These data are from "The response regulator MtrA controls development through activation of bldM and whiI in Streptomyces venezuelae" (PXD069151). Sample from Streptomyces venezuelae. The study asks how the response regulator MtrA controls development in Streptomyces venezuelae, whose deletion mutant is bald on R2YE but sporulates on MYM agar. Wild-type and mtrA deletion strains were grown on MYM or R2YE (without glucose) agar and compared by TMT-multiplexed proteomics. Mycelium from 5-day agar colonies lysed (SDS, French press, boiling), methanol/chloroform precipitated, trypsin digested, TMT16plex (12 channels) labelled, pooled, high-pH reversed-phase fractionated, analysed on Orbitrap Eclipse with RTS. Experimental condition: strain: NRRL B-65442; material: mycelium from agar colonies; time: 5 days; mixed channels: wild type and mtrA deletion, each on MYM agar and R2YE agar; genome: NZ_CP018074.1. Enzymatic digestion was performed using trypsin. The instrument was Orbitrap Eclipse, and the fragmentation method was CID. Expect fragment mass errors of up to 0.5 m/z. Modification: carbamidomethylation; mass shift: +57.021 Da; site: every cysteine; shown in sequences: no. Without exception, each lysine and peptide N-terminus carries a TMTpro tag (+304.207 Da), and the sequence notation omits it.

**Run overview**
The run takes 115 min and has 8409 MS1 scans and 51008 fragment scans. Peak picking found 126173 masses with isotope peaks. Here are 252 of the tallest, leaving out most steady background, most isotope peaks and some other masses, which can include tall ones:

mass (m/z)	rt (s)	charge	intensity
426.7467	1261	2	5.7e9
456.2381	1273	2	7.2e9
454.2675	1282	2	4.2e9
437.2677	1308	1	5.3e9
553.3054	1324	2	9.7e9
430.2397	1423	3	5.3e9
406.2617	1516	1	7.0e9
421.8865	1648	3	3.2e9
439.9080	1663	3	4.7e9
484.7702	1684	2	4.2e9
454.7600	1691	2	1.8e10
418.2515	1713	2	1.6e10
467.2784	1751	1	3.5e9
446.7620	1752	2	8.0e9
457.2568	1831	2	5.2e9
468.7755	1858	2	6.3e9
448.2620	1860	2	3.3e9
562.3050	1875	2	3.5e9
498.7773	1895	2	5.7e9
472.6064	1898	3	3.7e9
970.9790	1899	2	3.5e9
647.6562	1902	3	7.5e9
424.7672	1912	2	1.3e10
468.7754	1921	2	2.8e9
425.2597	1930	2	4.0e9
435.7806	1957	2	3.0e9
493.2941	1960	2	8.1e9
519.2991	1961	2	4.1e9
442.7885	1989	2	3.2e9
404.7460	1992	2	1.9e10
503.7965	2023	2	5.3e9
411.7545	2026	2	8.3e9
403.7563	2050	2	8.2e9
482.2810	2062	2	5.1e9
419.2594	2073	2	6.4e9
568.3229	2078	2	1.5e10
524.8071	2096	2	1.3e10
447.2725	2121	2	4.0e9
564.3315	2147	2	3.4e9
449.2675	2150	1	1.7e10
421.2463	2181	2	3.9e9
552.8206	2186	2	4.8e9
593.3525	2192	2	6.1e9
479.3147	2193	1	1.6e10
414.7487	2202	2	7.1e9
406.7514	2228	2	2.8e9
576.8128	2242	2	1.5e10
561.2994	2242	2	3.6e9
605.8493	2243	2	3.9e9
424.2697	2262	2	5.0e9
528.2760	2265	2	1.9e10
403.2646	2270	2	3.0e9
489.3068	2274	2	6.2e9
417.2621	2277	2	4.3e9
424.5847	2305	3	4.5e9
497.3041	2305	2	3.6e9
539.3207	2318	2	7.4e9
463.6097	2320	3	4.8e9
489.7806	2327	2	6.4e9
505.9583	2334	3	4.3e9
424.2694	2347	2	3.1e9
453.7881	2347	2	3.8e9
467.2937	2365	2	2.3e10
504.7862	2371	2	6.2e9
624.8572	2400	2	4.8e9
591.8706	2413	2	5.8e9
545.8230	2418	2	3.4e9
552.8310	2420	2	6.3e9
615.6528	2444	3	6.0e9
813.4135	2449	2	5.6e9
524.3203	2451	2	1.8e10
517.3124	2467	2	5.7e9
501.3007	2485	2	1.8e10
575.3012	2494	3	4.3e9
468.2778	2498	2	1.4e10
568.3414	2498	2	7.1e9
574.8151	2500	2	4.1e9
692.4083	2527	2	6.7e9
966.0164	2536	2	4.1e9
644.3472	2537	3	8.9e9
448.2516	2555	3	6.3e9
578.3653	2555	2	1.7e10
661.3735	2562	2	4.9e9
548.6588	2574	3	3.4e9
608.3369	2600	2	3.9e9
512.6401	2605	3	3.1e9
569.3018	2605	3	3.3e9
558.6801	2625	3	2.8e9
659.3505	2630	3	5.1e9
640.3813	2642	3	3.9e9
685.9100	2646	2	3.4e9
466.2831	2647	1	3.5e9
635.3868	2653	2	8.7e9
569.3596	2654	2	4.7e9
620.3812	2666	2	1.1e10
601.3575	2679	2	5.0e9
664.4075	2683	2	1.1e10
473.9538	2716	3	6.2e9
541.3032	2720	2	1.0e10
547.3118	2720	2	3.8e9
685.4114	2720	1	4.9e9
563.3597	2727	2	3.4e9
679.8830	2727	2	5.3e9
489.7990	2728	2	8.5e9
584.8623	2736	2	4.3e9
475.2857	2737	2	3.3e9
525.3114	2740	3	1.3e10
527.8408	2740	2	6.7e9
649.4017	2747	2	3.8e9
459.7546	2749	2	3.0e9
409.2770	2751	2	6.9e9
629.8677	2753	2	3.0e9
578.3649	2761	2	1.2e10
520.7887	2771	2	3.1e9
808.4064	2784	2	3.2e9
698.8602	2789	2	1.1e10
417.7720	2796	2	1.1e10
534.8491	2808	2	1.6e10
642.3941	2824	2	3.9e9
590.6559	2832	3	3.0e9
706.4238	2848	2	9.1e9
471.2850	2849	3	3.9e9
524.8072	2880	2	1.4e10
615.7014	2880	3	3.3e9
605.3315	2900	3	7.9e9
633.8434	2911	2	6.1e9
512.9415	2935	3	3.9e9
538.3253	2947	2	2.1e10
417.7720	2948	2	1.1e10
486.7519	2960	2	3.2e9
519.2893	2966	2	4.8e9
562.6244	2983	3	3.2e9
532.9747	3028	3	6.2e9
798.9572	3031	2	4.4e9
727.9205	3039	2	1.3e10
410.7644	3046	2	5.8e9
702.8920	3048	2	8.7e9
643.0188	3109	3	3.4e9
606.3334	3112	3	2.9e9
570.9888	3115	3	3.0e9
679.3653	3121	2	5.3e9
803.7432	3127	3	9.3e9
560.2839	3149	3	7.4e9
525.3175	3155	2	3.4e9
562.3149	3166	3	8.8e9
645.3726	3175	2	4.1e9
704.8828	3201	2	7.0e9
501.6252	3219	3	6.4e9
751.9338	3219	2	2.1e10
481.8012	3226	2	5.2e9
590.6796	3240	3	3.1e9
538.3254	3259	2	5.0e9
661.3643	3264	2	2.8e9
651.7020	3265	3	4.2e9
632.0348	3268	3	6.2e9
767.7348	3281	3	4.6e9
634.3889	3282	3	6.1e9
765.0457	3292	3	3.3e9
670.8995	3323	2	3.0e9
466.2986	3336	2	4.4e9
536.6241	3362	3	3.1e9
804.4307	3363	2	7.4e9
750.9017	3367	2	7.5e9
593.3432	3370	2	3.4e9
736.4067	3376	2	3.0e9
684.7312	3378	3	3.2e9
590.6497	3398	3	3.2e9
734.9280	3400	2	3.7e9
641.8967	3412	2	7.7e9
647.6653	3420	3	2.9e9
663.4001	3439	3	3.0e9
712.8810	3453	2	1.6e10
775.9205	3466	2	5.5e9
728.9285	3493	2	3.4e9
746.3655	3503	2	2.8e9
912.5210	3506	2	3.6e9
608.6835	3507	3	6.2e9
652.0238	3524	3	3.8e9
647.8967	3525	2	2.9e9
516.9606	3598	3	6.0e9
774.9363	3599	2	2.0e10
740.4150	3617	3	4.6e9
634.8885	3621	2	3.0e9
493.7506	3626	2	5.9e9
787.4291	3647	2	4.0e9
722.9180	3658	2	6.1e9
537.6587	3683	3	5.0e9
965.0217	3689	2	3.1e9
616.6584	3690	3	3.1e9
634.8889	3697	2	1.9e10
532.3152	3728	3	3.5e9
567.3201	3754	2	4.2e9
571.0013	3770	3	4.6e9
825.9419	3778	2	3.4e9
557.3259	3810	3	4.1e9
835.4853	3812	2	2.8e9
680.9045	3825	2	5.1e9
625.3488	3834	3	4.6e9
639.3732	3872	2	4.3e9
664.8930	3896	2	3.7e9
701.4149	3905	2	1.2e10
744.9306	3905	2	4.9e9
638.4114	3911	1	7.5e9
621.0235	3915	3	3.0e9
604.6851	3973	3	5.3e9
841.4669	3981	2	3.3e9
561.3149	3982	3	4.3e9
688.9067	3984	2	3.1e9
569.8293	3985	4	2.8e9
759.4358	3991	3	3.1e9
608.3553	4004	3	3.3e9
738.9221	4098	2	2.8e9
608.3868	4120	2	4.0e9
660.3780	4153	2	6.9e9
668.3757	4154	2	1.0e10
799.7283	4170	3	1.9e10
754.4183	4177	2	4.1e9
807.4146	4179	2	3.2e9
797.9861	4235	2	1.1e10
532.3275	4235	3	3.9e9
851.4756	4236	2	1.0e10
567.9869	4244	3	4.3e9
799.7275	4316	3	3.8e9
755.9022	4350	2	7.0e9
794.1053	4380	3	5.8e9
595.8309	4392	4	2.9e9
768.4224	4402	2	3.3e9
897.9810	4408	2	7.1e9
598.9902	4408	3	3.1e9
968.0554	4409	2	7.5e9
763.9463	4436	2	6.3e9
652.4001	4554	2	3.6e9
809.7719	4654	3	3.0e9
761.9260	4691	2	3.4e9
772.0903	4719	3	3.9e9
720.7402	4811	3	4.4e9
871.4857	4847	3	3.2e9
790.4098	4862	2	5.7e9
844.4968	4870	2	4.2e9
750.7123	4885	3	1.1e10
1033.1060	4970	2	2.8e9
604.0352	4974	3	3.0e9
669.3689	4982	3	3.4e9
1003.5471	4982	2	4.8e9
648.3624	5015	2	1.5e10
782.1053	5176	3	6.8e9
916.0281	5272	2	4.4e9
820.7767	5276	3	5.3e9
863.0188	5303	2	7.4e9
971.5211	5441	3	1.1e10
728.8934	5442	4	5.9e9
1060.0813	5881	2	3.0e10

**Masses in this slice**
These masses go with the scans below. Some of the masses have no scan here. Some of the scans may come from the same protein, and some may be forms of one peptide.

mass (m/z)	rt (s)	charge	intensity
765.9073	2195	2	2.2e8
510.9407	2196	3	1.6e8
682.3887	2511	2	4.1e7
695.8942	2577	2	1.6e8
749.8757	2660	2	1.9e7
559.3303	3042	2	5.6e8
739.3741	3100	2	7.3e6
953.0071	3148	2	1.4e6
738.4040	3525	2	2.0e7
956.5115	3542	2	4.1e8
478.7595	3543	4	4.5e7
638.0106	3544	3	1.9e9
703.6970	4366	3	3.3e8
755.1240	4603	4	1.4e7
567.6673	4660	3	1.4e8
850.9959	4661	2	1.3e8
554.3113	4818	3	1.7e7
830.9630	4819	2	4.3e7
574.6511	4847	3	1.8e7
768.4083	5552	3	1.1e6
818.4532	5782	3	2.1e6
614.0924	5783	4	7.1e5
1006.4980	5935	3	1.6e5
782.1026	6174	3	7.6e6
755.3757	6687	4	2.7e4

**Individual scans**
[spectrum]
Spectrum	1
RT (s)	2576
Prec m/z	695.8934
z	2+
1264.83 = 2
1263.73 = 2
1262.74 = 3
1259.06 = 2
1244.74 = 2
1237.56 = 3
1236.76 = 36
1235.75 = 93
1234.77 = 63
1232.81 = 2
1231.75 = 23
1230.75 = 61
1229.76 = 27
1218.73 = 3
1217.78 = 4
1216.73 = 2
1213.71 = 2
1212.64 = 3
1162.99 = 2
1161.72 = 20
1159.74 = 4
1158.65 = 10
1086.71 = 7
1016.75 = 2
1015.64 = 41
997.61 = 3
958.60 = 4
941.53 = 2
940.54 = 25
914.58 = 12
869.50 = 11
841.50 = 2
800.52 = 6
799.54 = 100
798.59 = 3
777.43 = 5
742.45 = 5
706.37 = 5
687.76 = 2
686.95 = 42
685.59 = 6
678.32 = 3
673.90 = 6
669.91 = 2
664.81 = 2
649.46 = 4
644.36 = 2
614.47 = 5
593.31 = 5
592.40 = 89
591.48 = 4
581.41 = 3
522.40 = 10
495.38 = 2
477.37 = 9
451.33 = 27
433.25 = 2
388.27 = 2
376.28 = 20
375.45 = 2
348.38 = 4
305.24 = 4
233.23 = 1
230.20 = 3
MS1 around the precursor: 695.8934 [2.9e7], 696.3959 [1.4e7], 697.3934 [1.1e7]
Ranking:
1. ATDGGAYK, 99%
Protein: Fumarate hydratase class I (DEJ46_13755, A0A5P2B5W5)
Peak assignments:
- a1, 348.38
- b1, 376.28
- y1, 451.33
- b2, 477.37
- b3, 592.40
- b3 M+1, 593.31
- y2, 614.47
- b4, 649.46
- y3, 685.59
- precursor-H2O++, 686.95
- b5, 706.37
- y4, 742.45
- b6, 777.43
- y5, 799.54
- y5 M+1, 800.52
- y6, 914.58
- b7, 940.54
- b7 M+1, 941.53
- y7-H2O, 997.61
- y7, 1015.64
- y7 M+1, 1016.75

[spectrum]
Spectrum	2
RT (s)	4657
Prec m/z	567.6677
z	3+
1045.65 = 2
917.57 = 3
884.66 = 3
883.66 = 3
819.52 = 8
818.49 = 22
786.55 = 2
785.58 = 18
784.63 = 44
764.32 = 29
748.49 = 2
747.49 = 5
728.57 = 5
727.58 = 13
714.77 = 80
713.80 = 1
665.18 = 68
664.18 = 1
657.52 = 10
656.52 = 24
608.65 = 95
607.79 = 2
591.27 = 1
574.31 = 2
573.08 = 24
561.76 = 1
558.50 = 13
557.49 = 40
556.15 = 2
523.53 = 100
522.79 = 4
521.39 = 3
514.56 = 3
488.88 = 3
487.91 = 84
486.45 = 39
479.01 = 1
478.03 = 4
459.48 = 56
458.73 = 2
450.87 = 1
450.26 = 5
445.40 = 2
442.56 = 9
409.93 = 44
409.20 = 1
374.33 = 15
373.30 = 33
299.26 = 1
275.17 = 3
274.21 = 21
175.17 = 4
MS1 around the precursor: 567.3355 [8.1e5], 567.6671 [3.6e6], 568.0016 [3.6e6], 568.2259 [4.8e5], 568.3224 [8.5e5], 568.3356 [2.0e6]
Ranking:
1. TDPEAVGAVALVVR, 99%
Protein: Helicase (DEJ46_25485, A0A5P2AUU7)
Peak assignments:
- y1, 175.17
- y2, 274.21
- y3, 373.30
- b5++, 409.93
- y9++, 442.56
- b6++, 459.48
- y10++, 478.03
- y4, 486.45
- b7++, 487.91
- b8-H2O++, 514.56
- b2, 521.39
- b8++, 523.53
- y5, 557.49
- y5 M+1, 558.50
- b9++, 573.08
- b10++, 608.65
- y6, 656.52
- y6 M+1, 657.52
- b11++, 665.18
- b12++, 714.77
- y7, 727.58
- y7 M+1, 728.57
- b4, 747.49
- b4 M+1, 748.49
- b13++, 764.32
- y8, 784.63
- y8 M+1, 785.58
- b5, 818.49
- b5 M+1, 819.52
- y9, 883.66
- b6, 917.57
- b8, 1045.65

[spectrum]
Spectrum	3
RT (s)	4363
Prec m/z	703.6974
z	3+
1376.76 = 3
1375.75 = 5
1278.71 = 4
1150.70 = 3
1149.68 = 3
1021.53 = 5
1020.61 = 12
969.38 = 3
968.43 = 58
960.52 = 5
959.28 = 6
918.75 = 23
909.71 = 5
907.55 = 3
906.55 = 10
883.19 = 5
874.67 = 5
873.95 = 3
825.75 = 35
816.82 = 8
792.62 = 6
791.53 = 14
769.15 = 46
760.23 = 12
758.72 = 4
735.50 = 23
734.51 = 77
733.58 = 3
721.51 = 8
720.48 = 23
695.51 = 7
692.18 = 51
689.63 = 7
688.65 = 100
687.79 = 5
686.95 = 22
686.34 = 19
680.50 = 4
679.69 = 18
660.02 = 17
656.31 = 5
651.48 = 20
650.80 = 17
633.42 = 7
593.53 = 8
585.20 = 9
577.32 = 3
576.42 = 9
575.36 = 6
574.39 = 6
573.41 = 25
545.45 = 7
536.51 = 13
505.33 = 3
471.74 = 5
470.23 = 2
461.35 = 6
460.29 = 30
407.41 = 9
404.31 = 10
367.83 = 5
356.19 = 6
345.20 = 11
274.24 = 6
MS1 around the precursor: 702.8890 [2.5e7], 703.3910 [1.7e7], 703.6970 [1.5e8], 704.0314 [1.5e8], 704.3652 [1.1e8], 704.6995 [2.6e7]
Ranking:
1. VTAGTPEENDAFLDAVR, 99%
Protein: Histidinol-phosphate aminotransferase (hisC, A0A5P2AWT3)
Peak assignments:
- y2, 274.24
- y3, 345.20
- b1, 404.31
- y4, 460.29
- y4 M+1, 461.35
- b2, 505.33
- b8-H2O++, 536.51
- b8++, 545.45
- y5, 573.41
- y5 M+1, 574.39
- y10++, 575.36
- b3, 576.42
- b3 M+1, 577.32
- b9-H2O++, 593.53
- b4, 633.42
- b10-H2O++, 650.80
- b10++, 660.02
- b11-H2O++, 686.34
- y12++, 688.65
- b11++, 695.51
- y6, 720.48
- y6 M+1, 721.51
- b5, 734.51
- b5 M+1, 735.50
- b12-H2O++, 760.23
- b12++, 769.15
- y7, 791.53
- y7 M+1, 792.62
- b13++, 825.75
- b14++, 883.19
- y8, 906.55
- y8 M+1, 907.55
- b15-H2O++, 909.71
- b15++, 918.75
- b16++, 968.43
- y9, 1020.61
- y9 M+1, 1021.53
- y10, 1149.68
- y10 M+1, 1150.70
- y11, 1278.71
- y12, 1375.75
- y12 M+1, 1376.76

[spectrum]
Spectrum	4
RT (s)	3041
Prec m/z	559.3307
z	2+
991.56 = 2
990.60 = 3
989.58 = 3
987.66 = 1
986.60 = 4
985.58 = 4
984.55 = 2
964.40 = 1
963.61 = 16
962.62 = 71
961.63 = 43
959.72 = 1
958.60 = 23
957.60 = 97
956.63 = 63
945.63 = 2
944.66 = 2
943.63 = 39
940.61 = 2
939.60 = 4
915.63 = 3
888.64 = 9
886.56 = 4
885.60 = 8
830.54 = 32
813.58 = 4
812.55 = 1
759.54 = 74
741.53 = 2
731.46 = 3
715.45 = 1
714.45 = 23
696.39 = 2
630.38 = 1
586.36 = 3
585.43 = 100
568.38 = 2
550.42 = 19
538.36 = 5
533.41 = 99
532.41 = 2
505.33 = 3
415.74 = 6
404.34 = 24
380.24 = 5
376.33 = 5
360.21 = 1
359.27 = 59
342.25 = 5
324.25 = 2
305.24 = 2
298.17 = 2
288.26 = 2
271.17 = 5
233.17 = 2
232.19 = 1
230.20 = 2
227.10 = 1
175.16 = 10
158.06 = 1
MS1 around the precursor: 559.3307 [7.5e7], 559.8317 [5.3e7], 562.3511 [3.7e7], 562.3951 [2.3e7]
Ranking:
1. VEPEALR, 95%
Protein: Fumarate hydratase class I (DEJ46_13755, A0A5P2B5W5)
Peak assignments:
- y1, 175.16
- y2-NH3, 271.17
- y2, 288.26
- y3-NH3, 342.25
- y3, 359.27
- y3 M+1, 360.21
- a1, 376.33
- b1, 404.34
- a2, 505.33
- b2, 533.41
- precursor-H2O++, 550.42
- y5, 585.43
- y5 M+1, 586.36
- y6, 714.45
- y6 M+1, 715.45
- a4, 731.46
- b4, 759.54
- b5-H2O, 812.55
- b5, 830.54
- a6, 915.63
- b6, 943.63
- b6 M+1, 944.66

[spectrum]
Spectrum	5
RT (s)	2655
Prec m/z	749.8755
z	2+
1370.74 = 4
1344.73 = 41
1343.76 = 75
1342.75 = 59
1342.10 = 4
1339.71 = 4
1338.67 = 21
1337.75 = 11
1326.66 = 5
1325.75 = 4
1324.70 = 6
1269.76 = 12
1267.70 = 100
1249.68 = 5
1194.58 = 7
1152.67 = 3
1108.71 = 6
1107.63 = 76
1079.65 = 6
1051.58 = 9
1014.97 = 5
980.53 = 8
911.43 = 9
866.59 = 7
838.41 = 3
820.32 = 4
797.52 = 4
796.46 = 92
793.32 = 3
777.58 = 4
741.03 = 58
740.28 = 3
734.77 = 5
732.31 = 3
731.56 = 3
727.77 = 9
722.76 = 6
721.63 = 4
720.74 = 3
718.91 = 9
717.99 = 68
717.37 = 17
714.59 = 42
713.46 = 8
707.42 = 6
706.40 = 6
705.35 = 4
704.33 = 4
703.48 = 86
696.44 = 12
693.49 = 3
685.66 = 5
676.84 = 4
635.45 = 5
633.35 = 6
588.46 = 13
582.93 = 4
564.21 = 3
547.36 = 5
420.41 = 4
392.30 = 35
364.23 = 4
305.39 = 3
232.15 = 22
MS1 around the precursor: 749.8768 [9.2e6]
Ranking:
1. SPVDYNATDGR, 99%
Protein: Amine oxidase (DEJ46_08910, A0A5P2AQR5)
Peak assignments:
- y2, 232.15
- a1, 364.23
- b1, 392.30
- b3, 588.46
- y6, 633.35
- b4, 703.48
- b4 M+1, 704.33
- precursor-H2O++, 741.03
- y7, 796.46
- y7 M+1, 797.52
- b5, 866.59
- y8, 911.43
- b6, 980.53
- b7, 1051.58
- y10, 1107.63
- y10 M+1, 1108.71
- b8, 1152.67
- b9-H2O, 1249.68
- b9, 1267.70
- b10, 1324.70
- b10 M+1, 1325.75

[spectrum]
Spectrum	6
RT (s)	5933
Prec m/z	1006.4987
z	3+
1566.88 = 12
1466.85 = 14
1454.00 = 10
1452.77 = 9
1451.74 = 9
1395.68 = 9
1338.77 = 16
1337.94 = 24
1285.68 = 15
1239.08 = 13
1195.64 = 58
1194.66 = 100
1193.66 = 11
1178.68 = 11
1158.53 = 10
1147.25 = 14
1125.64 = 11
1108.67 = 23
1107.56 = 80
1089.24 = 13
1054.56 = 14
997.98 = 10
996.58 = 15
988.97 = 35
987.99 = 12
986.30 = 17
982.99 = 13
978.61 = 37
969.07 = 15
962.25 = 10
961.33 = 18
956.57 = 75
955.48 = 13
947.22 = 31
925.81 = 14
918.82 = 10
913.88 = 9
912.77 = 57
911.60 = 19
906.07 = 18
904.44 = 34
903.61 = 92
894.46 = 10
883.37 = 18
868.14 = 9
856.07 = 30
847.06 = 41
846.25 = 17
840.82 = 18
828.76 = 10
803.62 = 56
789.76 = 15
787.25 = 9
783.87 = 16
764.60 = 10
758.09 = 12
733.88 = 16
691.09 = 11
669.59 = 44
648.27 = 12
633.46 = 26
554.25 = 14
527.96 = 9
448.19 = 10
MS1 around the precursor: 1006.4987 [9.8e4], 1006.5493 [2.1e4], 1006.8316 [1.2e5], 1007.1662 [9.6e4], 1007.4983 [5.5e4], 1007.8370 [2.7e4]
Compared with scan 5, this peptide measures about 1518.74 Da heavier. The peaks in common include scan 5's y6, y8 and y10.
Ranking:
1. FSADGTIGANVGATGSLSPVDYNATDGR, 90%
Protein: Amine oxidase (DEJ46_08910, A0A5P2AQR5)
Peak assignments:
- y4, 448.19
- y6, 633.46
- b11++, 669.59
- b5-H2O, 764.60
- b15-H2O++ or y16-H2O++, 803.62
- b16-H2O++, 847.06
- b16++, 856.07
- b6, 883.37
- y8-NH3, 894.46
- b17-H2O++, 903.61
- y8, 911.60
- b17++, 912.77
- b18-H2O++ or y19++, 947.22
- b7-H2O, 978.61
- y20++, 982.99
- b7, 996.58
- y10, 1107.56
- y10 M+1, 1108.67
- y24++, 1147.25
- y11, 1194.66
- y11 M+1, 1195.64
- b24++, 1285.68
- b11, 1337.94
- b11 M+1, 1338.77
- y14, 1451.74
- y14 M+1, 1452.77
- b14, 1566.88

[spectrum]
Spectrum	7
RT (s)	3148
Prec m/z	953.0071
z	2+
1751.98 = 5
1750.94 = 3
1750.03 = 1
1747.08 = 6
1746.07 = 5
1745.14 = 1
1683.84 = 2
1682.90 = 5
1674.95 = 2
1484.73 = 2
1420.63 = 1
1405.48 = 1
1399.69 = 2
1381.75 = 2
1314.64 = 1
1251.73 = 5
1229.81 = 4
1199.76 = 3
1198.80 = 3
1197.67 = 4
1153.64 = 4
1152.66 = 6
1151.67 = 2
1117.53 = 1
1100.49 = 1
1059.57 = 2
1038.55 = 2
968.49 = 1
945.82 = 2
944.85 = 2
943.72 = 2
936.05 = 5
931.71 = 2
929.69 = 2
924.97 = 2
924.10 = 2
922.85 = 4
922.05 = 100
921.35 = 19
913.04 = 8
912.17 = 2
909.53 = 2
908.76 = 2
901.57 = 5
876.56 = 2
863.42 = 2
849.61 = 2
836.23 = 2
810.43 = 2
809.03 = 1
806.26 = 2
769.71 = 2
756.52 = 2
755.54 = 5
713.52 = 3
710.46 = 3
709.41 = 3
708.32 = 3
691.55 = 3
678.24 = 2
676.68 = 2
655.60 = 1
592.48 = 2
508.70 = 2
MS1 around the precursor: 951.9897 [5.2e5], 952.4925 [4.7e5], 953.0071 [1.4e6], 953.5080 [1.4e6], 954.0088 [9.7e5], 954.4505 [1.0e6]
Ranking:
1. CQDTGTAIVM(+15.99)GK, 45%
Protein: Fumarate hydratase class I (DEJ46_13755, A0A5P2B5W5), if the peptide is right
Peak assignments:
- b3, 708.32
- y6-NH3, 921.35
- b8, 1151.67
- y9, 1197.67
- y9 M+1, 1198.80

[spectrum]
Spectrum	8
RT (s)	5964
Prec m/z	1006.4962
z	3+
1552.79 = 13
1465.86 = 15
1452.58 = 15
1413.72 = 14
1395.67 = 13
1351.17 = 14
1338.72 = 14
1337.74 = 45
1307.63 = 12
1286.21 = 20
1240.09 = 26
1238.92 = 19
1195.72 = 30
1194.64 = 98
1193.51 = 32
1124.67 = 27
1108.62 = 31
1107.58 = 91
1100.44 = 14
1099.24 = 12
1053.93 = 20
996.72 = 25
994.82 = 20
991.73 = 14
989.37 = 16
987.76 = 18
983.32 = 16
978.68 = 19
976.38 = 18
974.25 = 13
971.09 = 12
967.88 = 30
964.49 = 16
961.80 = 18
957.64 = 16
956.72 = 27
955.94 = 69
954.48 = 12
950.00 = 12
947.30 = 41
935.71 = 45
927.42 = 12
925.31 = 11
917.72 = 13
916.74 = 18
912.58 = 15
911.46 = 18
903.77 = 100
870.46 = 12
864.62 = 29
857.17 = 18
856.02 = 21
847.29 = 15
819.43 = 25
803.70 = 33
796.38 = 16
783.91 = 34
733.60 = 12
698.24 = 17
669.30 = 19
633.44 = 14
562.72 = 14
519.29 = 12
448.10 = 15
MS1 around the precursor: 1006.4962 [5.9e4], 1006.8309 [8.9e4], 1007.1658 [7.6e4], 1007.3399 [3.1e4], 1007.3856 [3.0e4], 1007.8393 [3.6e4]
Same precursor as scan 6. The peaks in common include that scan's b7, b11, b16++, y6, y8, y10, y11 and y20++.
Ranking:
1. FSADGTIGANVGATGSLSPVDYNATDGR, 99%
Protein: Amine oxidase (DEJ46_08910, A0A5P2AQR5)
Peak assignments:
- y5, 519.29
- y6, 633.44
- b14++, 783.91
- y7, 796.38
- b15-H2O++ or y16-H2O++, 803.70
- b16++, 856.02
- b17-H2O++, 903.77
- y8, 911.46
- b18-H2O++ or y19++, 947.30
- b18++, 955.94
- b7-H2O, 978.68
- y20++, 983.32
- b7, 996.72
- y10, 1107.58
- y10 M+1, 1108.62
- b9, 1124.67
- b22++, 1193.51
- y11, 1194.64
- y11 M+1, 1195.72
- y26++, 1240.09
- y12, 1307.63
- b11, 1337.74
- b11 M+1, 1338.72
- b13, 1465.86
- y15, 1552.79

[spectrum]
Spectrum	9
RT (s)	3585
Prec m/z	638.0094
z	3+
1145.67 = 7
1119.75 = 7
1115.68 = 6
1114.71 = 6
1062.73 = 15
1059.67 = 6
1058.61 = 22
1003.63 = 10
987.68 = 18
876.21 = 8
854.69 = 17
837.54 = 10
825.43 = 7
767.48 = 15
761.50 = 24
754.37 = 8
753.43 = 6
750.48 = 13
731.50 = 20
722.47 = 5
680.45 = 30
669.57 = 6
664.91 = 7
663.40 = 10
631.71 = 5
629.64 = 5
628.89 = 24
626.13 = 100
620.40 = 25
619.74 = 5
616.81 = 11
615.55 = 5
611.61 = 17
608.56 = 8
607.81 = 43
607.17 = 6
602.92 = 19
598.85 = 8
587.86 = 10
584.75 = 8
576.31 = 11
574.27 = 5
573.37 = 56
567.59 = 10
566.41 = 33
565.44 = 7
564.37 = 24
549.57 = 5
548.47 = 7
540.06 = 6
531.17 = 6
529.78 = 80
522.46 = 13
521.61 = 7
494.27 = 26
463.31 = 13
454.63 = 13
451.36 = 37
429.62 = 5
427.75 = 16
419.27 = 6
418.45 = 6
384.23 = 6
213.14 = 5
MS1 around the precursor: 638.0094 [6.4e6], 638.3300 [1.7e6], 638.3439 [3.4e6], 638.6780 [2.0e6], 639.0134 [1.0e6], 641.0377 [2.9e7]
Ranking:
1. IIDDPEASSNDK, 99%
Protein: Fumarate hydratase class I (DEJ46_13755, A0A5P2B5W5)
Peak assignments:
- y4++, 384.23
- b1, 418.45
- y5++, 427.75
- y1, 451.36
- y6++, 463.31
- b6++, 494.27
- b7++, 529.78
- y2-H2O, 548.47
- b8-H2O++, 564.37
- y2, 566.41
- y2 M+1, 567.59
- b8++, 573.37
- y8++, 576.31
- b9-H2O++, 607.81
- b9++, 616.81
- y3-NH3, 663.40
- b10-H2O++, 664.91
- y3, 680.45
- b11-H2O++, 722.47
- b11++, 731.50
- y4-NH3, 750.48
- b4, 761.50
- y4, 767.48
- y5-NH3, 837.54
- b6, 987.68
- b7, 1058.61
- b7 M+1, 1059.67
- b8, 1145.67

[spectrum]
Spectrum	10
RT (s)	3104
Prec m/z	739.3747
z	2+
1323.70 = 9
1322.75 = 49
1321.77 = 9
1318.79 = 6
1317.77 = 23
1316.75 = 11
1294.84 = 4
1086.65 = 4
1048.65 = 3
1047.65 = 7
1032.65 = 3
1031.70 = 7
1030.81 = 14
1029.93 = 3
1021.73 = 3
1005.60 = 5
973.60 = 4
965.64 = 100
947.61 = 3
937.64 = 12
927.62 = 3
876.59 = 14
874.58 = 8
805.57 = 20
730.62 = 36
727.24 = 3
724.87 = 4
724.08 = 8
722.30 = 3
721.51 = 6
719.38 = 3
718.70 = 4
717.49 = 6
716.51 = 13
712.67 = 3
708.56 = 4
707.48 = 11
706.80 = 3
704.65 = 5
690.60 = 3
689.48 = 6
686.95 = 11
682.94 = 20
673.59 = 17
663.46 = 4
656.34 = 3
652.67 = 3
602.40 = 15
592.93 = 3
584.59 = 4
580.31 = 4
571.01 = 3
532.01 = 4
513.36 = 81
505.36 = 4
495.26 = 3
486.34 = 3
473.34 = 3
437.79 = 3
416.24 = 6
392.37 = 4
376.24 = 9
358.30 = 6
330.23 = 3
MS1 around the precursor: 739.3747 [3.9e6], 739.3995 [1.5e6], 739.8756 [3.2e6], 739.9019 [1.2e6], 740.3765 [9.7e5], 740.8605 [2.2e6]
Ranking:
1. SLGTAACPPYH, 99%
Protein: Fumarate hydratase class I (DEJ46_13755, A0A5P2B5W5)
Peak assignments:
- b1, 392.37
- y3, 416.24
- y4-H2O, 495.26
- b2, 505.36
- y4, 513.36
- b4, 663.46
- b5-H2O, 716.51
- b5-H2O M+1, 717.49
- precursor-H2O++, 730.62
- b6, 805.57
- a7, 937.64
- b7-H2O, 947.61
- b7, 965.64
- y9, 973.60
- y10, 1086.65
- b10, 1322.75
- b10 M+1, 1323.70

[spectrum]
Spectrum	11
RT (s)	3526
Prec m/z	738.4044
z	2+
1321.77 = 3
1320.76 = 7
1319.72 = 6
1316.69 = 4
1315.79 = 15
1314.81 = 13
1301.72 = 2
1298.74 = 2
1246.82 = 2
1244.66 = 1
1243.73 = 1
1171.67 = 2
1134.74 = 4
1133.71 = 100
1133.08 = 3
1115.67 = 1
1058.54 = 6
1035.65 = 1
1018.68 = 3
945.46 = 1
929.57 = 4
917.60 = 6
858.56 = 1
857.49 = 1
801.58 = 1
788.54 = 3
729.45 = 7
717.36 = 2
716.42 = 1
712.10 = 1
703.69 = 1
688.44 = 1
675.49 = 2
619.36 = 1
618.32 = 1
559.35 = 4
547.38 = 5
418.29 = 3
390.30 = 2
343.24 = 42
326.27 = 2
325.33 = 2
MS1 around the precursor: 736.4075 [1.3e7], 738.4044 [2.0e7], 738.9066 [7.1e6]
Ranking:
1. LEQLETDPAR, 99%
Protein: Fumarate hydratase class I (DEJ46_13755, A0A5P2B5W5)
Peak assignments:
- y3-H2O, 325.33
- y3, 343.24
- b1, 418.29
- b2, 547.38
- y5, 559.35
- b3, 675.49
- precursor-H2O++, 729.45
- b4, 788.54
- b5, 917.60
- y8, 929.57
- b6, 1018.68
- y9, 1058.54
- b7-H2O, 1115.67
- b7, 1133.71
- b7 M+1, 1134.74
- b9, 1301.72

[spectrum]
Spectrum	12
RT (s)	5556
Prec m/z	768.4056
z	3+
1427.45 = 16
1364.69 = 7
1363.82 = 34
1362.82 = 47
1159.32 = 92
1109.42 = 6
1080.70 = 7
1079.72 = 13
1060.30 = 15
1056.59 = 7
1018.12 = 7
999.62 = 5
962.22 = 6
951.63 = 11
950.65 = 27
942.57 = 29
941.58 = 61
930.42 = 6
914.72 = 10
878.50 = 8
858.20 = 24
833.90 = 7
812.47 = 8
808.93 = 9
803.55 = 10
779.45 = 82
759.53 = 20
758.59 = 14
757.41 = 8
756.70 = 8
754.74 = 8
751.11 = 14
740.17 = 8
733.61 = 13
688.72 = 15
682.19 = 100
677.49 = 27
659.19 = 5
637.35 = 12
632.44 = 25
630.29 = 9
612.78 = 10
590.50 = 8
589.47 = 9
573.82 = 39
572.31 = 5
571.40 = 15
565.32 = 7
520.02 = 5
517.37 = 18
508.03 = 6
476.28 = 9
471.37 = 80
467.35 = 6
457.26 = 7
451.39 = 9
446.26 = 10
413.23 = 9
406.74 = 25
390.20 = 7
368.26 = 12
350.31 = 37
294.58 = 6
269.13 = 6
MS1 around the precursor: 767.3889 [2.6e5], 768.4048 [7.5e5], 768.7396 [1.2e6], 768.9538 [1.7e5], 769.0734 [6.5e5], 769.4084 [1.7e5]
Ranking:
1. EHQLEPWEFDVLTSLR, 99%
Protein: MarR family transcriptional regulator (DEJ46_23840, A0A5P2ATZ9)
Peak assignments:
- b3++, 350.31
- b4++, 406.74
- b5++, 471.37
- y4, 476.28
- b6++, 520.02
- b2, 571.40
- b2 M+1, 572.31
- y5, 589.47
- b7++, 612.78
- b8++, 677.49
- y11++, 682.19
- b9++, 751.11
- y7, 803.55
- b4, 812.47
- b11++ or y14-H2O++, 858.20
- b12++, 914.72
- b5, 941.58
- b5 M+1, 942.57
- y8, 950.65
- y8 M+1, 951.63
- b14-H2O++, 999.62
- y9, 1079.72
- y9 M+1, 1080.70
- y11, 1362.82
- y11 M+1, 1363.82

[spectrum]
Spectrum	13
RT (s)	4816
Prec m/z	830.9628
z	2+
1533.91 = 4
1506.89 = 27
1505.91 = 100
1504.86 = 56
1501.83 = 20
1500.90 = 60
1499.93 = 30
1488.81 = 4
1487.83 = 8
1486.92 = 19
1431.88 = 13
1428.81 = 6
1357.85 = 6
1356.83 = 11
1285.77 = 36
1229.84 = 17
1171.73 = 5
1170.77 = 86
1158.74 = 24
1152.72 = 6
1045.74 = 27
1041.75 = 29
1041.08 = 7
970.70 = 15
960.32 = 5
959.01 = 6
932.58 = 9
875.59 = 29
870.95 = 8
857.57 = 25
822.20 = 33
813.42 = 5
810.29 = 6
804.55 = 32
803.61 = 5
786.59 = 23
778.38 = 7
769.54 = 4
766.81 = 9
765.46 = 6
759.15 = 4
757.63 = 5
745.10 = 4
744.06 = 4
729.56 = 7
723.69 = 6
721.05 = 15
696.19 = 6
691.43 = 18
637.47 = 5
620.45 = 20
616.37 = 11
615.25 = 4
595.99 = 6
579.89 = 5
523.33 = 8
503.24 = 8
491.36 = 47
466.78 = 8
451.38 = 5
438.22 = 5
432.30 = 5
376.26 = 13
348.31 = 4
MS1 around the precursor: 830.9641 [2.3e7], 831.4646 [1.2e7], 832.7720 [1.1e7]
Ranking:
1. ADEALAGLLAQER, 99%
Protein: MarR family transcriptional regulator (DEJ46_23840, A0A5P2ATZ9)
Peak assignments:
- a1, 348.31
- b1, 376.26
- y3, 432.30
- b2, 491.36
- y4, 503.24
- y5, 616.37
- b3, 620.45
- b4, 691.43
- y6, 729.56
- y7-NH3, 769.54
- y7 or b5-H2O, 786.59
- b5, 804.55
- precursor-H2O++, 822.20
- y8, 857.57
- b6, 875.59
- b7, 932.58
- y9, 970.70
- y10, 1041.75
- b8, 1045.74
- y11-H2O, 1152.72
- b9, 1158.74
- y11, 1170.77
- y11 M+1, 1171.73
- b10, 1229.84
- y12, 1285.77
- b11, 1357.85
- b12, 1486.92
- b12 M+1, 1487.83

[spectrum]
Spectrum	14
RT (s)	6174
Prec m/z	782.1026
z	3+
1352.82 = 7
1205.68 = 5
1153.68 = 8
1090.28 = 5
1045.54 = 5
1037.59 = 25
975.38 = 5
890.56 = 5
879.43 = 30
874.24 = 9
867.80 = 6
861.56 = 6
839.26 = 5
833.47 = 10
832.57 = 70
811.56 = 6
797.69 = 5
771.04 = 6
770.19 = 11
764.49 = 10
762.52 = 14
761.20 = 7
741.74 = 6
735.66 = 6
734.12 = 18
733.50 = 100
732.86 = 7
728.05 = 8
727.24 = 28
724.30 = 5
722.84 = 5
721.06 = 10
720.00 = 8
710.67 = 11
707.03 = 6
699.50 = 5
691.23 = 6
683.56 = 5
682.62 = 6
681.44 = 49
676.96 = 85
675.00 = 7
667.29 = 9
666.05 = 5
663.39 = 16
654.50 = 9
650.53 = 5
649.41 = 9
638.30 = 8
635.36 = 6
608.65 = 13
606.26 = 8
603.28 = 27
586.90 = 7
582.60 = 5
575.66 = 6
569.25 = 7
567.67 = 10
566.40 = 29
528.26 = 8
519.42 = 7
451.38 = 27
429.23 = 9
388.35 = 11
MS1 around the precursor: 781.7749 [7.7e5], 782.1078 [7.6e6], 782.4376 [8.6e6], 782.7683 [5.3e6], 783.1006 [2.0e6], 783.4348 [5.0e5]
Ranking:
1. IEVEDFPAFIVVDDK, 99%
Protein: Fumarate hydratase class I (DEJ46_13755, A0A5P2B5W5)
Peak assignments:
- b4++, 388.35
- y1, 451.38
- a2, 519.42
- y2, 566.40
- b7++, 567.67
- b8++, 603.28
- y9++, 654.50
- y3-H2O, 663.39
- b9++, 676.96
- y3, 681.44
- y3 M+1, 682.62
- b10++, 733.50
- y4-H2O, 762.52
- b12++, 832.57
- y5-H2O, 861.56
- y5, 879.43
- b5, 890.56
- b6, 1037.59
- b8, 1205.68
- b9, 1352.82

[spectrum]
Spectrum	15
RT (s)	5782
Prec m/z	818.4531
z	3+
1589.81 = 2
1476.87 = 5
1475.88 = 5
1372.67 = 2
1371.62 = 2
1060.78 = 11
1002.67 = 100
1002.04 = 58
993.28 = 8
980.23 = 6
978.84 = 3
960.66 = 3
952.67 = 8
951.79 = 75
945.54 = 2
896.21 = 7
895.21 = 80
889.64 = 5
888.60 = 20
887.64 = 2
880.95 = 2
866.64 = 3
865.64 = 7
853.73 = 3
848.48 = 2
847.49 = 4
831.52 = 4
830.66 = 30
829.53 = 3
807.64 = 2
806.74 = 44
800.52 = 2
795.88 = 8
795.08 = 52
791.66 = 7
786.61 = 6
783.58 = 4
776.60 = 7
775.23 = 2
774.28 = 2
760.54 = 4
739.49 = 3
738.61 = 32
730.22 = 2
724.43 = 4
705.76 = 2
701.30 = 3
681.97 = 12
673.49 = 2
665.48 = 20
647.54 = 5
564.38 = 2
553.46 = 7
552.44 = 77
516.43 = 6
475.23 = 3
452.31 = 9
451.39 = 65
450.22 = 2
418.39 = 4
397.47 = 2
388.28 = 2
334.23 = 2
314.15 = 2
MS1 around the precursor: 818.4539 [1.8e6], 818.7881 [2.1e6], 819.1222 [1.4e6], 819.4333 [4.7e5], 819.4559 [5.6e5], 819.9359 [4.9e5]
Ranking:
1. IDLNQPM(+15.99)DDILAELTK, 99%
Protein: Fumarate hydratase class I (DEJ46_13755, A0A5P2B5W5)
Peak assignments:
- b1, 418.39
- y1, 451.39
- y1 M+1, 452.31
- y2, 552.44
- y2 M+1, 553.46
- y3-H2O, 647.54
- y3, 665.48
- b9++, 681.97
- b10++, 738.61
- b4, 760.54
- y4-H2O, 776.60
- y11++, 783.58
- b11++, 795.08
- b12++, 830.66
- y5, 865.64
- y5 M+1, 866.64
- b5, 888.60
- b5 M+1, 889.64
- b13++, 895.21
- b14++, 951.79
- y6-H2O, 960.66
- b15-H2O++, 993.28
- b15++, 1002.04
- b10, 1475.88
- b10 M+1, 1476.87

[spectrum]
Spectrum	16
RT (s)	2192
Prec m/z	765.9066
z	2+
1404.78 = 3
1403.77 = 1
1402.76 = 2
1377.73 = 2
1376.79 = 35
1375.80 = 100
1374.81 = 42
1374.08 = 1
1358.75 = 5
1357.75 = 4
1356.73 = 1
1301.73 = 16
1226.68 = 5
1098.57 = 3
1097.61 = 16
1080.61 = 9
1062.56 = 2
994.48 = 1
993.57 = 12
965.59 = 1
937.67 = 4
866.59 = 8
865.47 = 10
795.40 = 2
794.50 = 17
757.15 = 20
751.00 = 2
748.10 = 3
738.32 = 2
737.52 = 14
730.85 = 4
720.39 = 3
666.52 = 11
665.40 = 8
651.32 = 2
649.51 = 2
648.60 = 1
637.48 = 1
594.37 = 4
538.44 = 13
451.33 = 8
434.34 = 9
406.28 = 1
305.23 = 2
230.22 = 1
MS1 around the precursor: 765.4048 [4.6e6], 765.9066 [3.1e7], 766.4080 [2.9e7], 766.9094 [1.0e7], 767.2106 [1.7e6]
Ranking:
1. ECAEAQSK, 99%
Protein: assimilatory sulfite reductase (ferredoxin) (DEJ47_11505, A0A5P2B9C3)
Peak assignments:
- b1, 434.34
- y1, 451.33
- y2, 538.44
- b2, 594.37
- y3-NH3, 649.51
- b3, 665.40
- y3, 666.52
- y4-NH3, 720.39
- y4, 737.52
- y4 M+1, 738.32
- precursor-H2O++, 757.15
- b4, 794.50
- b4 M+1, 795.40
- b5, 865.47
- y6, 937.67
- b6, 993.57
- b6 M+1, 994.48
- b7-H2O, 1062.56
- b7, 1080.61
- y7, 1097.61
- y7 M+1, 1098.57

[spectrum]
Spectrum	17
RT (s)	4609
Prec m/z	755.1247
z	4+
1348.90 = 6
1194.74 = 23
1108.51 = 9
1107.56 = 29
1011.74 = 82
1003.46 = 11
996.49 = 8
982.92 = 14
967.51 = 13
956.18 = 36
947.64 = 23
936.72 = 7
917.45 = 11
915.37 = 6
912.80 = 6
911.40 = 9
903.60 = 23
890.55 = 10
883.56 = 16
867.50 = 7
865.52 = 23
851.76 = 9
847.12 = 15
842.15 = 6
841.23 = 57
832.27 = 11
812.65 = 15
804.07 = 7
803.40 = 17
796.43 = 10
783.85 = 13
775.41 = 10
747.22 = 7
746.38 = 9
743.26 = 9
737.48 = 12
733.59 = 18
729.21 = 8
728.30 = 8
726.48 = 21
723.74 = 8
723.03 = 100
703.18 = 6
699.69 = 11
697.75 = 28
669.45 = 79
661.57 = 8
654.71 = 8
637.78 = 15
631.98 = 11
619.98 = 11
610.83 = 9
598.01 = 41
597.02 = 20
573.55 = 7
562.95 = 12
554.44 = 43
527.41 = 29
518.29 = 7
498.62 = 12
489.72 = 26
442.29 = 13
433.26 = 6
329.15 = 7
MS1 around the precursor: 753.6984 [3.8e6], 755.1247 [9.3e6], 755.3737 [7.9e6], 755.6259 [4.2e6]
The same neutral mass as scan 8, at another charge, but 23 min earlier. Recurring here: that scan's b7, b14++, b18++, y7, y8, y10, y11 and y20++.
Ranking:
1. FSADGTIGANVGATGSLSPVDYNATDGR, 99%
Protein: Amine oxidase (DEJ46_08910, A0A5P2AQR5)
Peak assignments:
- y3-H2O, 329.15
- y10++, 554.44
- y11++, 598.01
- b11++, 669.45
- y14++, 726.48
- b14++, 783.85
- y7, 796.43
- y16++ or b15++, 812.65
- y17++, 841.23
- b16-H2O++, 847.12
- b6-H2O, 865.52
- b6, 883.56
- y18++, 890.55
- b17-H2O++, 903.60
- y8, 911.40
- b17++, 912.80
- y19++, 947.64
- b18++, 956.18
- y20++, 982.92
- b7, 996.49
- y21++, 1011.74
- y10, 1107.56
- y10 M+1, 1108.51
- y11, 1194.74

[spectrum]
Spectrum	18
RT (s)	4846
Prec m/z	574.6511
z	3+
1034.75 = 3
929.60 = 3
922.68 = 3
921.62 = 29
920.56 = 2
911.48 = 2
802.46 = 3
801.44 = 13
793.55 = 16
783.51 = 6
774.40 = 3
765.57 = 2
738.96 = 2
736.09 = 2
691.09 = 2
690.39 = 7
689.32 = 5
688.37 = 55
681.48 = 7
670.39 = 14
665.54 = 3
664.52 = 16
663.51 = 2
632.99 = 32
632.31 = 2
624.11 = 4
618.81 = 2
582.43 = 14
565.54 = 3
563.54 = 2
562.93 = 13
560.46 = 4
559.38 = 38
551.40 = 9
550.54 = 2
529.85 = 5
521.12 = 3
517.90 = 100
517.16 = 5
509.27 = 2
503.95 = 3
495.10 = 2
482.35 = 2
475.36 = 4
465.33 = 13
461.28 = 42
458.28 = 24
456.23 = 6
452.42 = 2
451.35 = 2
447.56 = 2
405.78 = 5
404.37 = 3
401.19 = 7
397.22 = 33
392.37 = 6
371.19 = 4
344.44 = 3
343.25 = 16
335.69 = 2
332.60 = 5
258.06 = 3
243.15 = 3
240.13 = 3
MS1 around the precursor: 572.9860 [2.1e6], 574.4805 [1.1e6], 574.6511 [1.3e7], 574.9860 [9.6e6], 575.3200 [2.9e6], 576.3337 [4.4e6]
Against scan 11, the neutral mass is about 246.14 Da heavier. Shared peaks include scan 11's y3, y5 and y8. Moved by the same mass: scan 11's b1 to 664.52 (b3 here), b2 to 793.55 (b4 here), b3 to 921.62 (b5 here), b4 to 1034.75 (b6 here).
Ranking:
1. VFLEQLETDPAR, 99%
Protein: Fumarate hydratase class I (DEJ46_13755, A0A5P2B5W5)
Peak assignments:
- y3, 343.25
- b4++, 397.22
- y7++, 401.19
- b1, 404.37
- y4, 458.28
- b5++, 461.28
- y8++, 465.33
- b6++, 517.90
- y9++, 529.85
- b2, 551.40
- y5, 559.38
- y5 M+1, 560.46
- b7++, 582.43
- b8++, 632.99
- b3, 664.52
- b3 M+1, 665.54
- y6-H2O, 670.39
- y6, 688.37
- y6 M+1, 689.32
- b9++, 690.39
- b10++, 738.96
- b4, 793.55
- y7, 801.44
- y7 M+1, 802.46
- b5, 921.62
- b5 M+1, 922.68
- y8, 929.60
- b6, 1034.75

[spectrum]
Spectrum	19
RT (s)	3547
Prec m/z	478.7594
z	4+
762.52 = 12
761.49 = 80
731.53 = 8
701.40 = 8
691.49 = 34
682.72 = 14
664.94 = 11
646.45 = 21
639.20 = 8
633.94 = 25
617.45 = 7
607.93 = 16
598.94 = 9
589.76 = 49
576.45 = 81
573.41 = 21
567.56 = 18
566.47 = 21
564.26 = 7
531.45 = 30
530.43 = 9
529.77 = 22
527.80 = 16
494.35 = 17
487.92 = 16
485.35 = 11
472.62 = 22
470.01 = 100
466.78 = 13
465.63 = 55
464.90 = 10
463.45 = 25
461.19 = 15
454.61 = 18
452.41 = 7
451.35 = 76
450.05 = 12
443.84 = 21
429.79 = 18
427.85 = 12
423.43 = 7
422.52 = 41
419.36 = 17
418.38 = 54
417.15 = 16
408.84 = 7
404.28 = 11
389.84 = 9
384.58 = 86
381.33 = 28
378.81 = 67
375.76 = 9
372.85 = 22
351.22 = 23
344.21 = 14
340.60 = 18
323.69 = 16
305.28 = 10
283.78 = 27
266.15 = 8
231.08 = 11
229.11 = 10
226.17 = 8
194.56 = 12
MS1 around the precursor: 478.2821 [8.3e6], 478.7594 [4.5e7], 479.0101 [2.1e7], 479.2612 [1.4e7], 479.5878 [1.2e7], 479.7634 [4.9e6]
Same neutral mass as scan 9, at another charge. The peaks in common include that scan's b6++, b7++, b8++, b11++, y1, y2, y6++ and y8++.
Ranking:
1. IIDDPEASSNDK, 99%
Protein: Fumarate hydratase class I (DEJ46_13755, A0A5P2B5W5)
Peak assignments:
- y1++, 226.17
- b2++, 266.15
- b1, 418.38
- b1 M+1, 419.36
- y1, 451.35
- y1 M+1, 452.41
- y6++, 463.45
- b6++, 494.35
- y7++, 527.80
- b7++, 529.77
- b2, 531.45
- b8-H2O++, 564.26
- y2, 566.47
- b8++, 573.41
- y8++, 576.45
- y9++, 633.94
- b3, 646.45
- y10++, 691.49
- b11++, 731.53
- b4, 761.49
- b4 M+1, 762.52

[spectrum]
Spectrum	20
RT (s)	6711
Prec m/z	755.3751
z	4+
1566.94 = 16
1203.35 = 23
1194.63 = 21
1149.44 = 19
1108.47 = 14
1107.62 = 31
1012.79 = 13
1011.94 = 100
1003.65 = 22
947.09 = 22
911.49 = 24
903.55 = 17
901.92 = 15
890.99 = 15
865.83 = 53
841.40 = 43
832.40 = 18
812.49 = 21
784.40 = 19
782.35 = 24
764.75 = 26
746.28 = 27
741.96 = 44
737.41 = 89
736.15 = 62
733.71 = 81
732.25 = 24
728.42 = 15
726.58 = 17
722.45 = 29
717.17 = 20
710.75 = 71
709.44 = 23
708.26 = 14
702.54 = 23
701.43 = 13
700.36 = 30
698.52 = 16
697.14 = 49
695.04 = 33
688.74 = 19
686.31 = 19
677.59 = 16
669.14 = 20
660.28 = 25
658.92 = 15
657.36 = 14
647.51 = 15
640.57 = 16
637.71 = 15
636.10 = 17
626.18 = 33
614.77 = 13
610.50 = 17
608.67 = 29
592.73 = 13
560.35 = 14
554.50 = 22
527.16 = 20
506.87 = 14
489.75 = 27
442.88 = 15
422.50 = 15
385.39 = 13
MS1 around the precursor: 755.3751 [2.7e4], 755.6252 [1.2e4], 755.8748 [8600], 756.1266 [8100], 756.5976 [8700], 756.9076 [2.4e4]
Ranking:
1. FSADGTIGANVGATGSLSPVDYNATDGR via the M+1 peak, 50%
Protein: Amine oxidase (DEJ46_08910, A0A5P2AQR5), if the peptide is right
Peak assignments:
- y10++, 554.50
- b3, 610.50
- y14++, 726.58
- b13++, 733.71
- b5, 782.35
- b14++, 784.40
- y16++ or b15++, 812.49
- b17-H2O++, 903.55
- y8, 911.49
- y21++, 1011.94
- y10, 1107.62
- y10 M+1, 1108.47
- y11, 1194.63
- b14, 1566.94

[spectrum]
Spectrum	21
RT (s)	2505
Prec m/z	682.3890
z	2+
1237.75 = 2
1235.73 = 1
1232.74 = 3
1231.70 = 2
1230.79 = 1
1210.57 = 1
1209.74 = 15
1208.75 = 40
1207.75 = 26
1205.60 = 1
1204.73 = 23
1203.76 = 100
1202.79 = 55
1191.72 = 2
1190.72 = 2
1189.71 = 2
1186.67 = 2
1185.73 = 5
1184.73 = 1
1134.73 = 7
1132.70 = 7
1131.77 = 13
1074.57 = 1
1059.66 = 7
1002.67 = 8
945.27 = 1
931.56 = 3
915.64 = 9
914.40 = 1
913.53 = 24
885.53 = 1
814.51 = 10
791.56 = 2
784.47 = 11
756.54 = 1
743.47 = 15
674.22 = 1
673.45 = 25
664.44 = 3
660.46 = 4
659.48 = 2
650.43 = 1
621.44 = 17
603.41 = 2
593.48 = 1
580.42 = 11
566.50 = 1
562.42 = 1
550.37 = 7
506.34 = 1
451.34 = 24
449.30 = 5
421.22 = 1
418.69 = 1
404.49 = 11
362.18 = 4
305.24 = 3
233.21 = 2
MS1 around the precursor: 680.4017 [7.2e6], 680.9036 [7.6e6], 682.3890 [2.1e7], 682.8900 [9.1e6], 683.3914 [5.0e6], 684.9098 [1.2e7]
Ranking: none found

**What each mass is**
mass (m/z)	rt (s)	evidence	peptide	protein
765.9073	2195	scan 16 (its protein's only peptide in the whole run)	ECAEAQSK	assimilatory sulfite reductase (ferredoxin) (A0A5P2B9C3) (rests on one peptide)
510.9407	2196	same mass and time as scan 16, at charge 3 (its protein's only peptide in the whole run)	ECAEAQSK	assimilatory sulfite reductase (ferredoxin) (A0A5P2B9C3) (rests on one peptide)
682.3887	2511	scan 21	unassigned	-
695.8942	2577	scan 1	ATDGGAYK	Fumarate hydratase class I (A0A5P2B5W5)
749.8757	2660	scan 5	SPVDYNATDGR	Amine oxidase (A0A5P2AQR5)
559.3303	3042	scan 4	VEPEALR	Fumarate hydratase class I (A0A5P2B5W5)
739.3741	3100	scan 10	SLGTAACPPYH	Fumarate hydratase class I (A0A5P2B5W5)
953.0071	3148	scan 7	CQDTGTAIVM(+15.99)GK (only a guess)	Fumarate hydratase class I (A0A5P2B5W5), if the peptide is right
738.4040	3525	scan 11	LEQLETDPAR	Fumarate hydratase class I (A0A5P2B5W5)
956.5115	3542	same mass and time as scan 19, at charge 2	IIDDPEASSNDK	Fumarate hydratase class I (A0A5P2B5W5)
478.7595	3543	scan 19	IIDDPEASSNDK	Fumarate hydratase class I (A0A5P2B5W5)
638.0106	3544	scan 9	IIDDPEASSNDK	Fumarate hydratase class I (A0A5P2B5W5)
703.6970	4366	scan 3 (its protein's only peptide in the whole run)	VTAGTPEENDAFLDAVR	hisC (rests on one peptide)
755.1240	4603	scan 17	FSADGTIGANVGATGSLSPVDYNATDGR	Amine oxidase (A0A5P2AQR5)
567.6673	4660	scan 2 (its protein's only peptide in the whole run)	TDPEAVGAVALVVR	Helicase (A0A5P2AUU7) (rests on one peptide)
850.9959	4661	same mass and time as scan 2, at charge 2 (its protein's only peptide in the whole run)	TDPEAVGAVALVVR	Helicase (A0A5P2AUU7) (rests on one peptide)
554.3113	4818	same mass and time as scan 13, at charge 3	ADEALAGLLAQER	MarR family transcriptional regulator (A0A5P2ATZ9)
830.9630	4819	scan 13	ADEALAGLLAQER	MarR family transcriptional regulator (A0A5P2ATZ9)
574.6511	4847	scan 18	VFLEQLETDPAR	Fumarate hydratase class I (A0A5P2B5W5)
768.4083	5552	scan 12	EHQLEPWEFDVLTSLR	MarR family transcriptional regulator (A0A5P2ATZ9)
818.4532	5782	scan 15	IDLNQPM(+15.99)DDILAELTK	Fumarate hydratase class I (A0A5P2B5W5)
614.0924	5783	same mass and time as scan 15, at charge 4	IDLNQPM(+15.99)DDILAELTK	Fumarate hydratase class I (A0A5P2B5W5)
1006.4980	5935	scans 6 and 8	FSADGTIGANVGATGSLSPVDYNATDGR	Amine oxidase (A0A5P2AQR5)
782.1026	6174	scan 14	IEVEDFPAFIVVDDK	Fumarate hydratase class I (A0A5P2B5W5)
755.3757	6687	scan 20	FSADGTIGANVGATGSLSPVDYNATDGR via the M+1 peak (only a guess)	Amine oxidase (A0A5P2AQR5), if the peptide is right

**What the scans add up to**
- Scans 1, 4, 9, 10, 11, 14, 15, 18 and 19: 8 peptides of Fumarate hydratase class I (DEJ46_13755, A0A5P2B5W5). These scans cover residues 40-46, 71-82, 170-177, 216-226, 332-343, 362-377 and 517-531 of its 556 residues. Scan 7 may belong here too.
- Scans 5, 6, 8 and 17: 2 peptides of Amine oxidase (DEJ46_08910, A0A5P2AQR5). These scans cover residues 209-236 of its 443 residues. Scan 20 may belong here too.
- Scans 12 and 13: 2 peptides of MarR family transcriptional regulator (DEJ46_23840, A0A5P2ATZ9). These scans cover residues 47-62 and 123-135 of its 165 residues.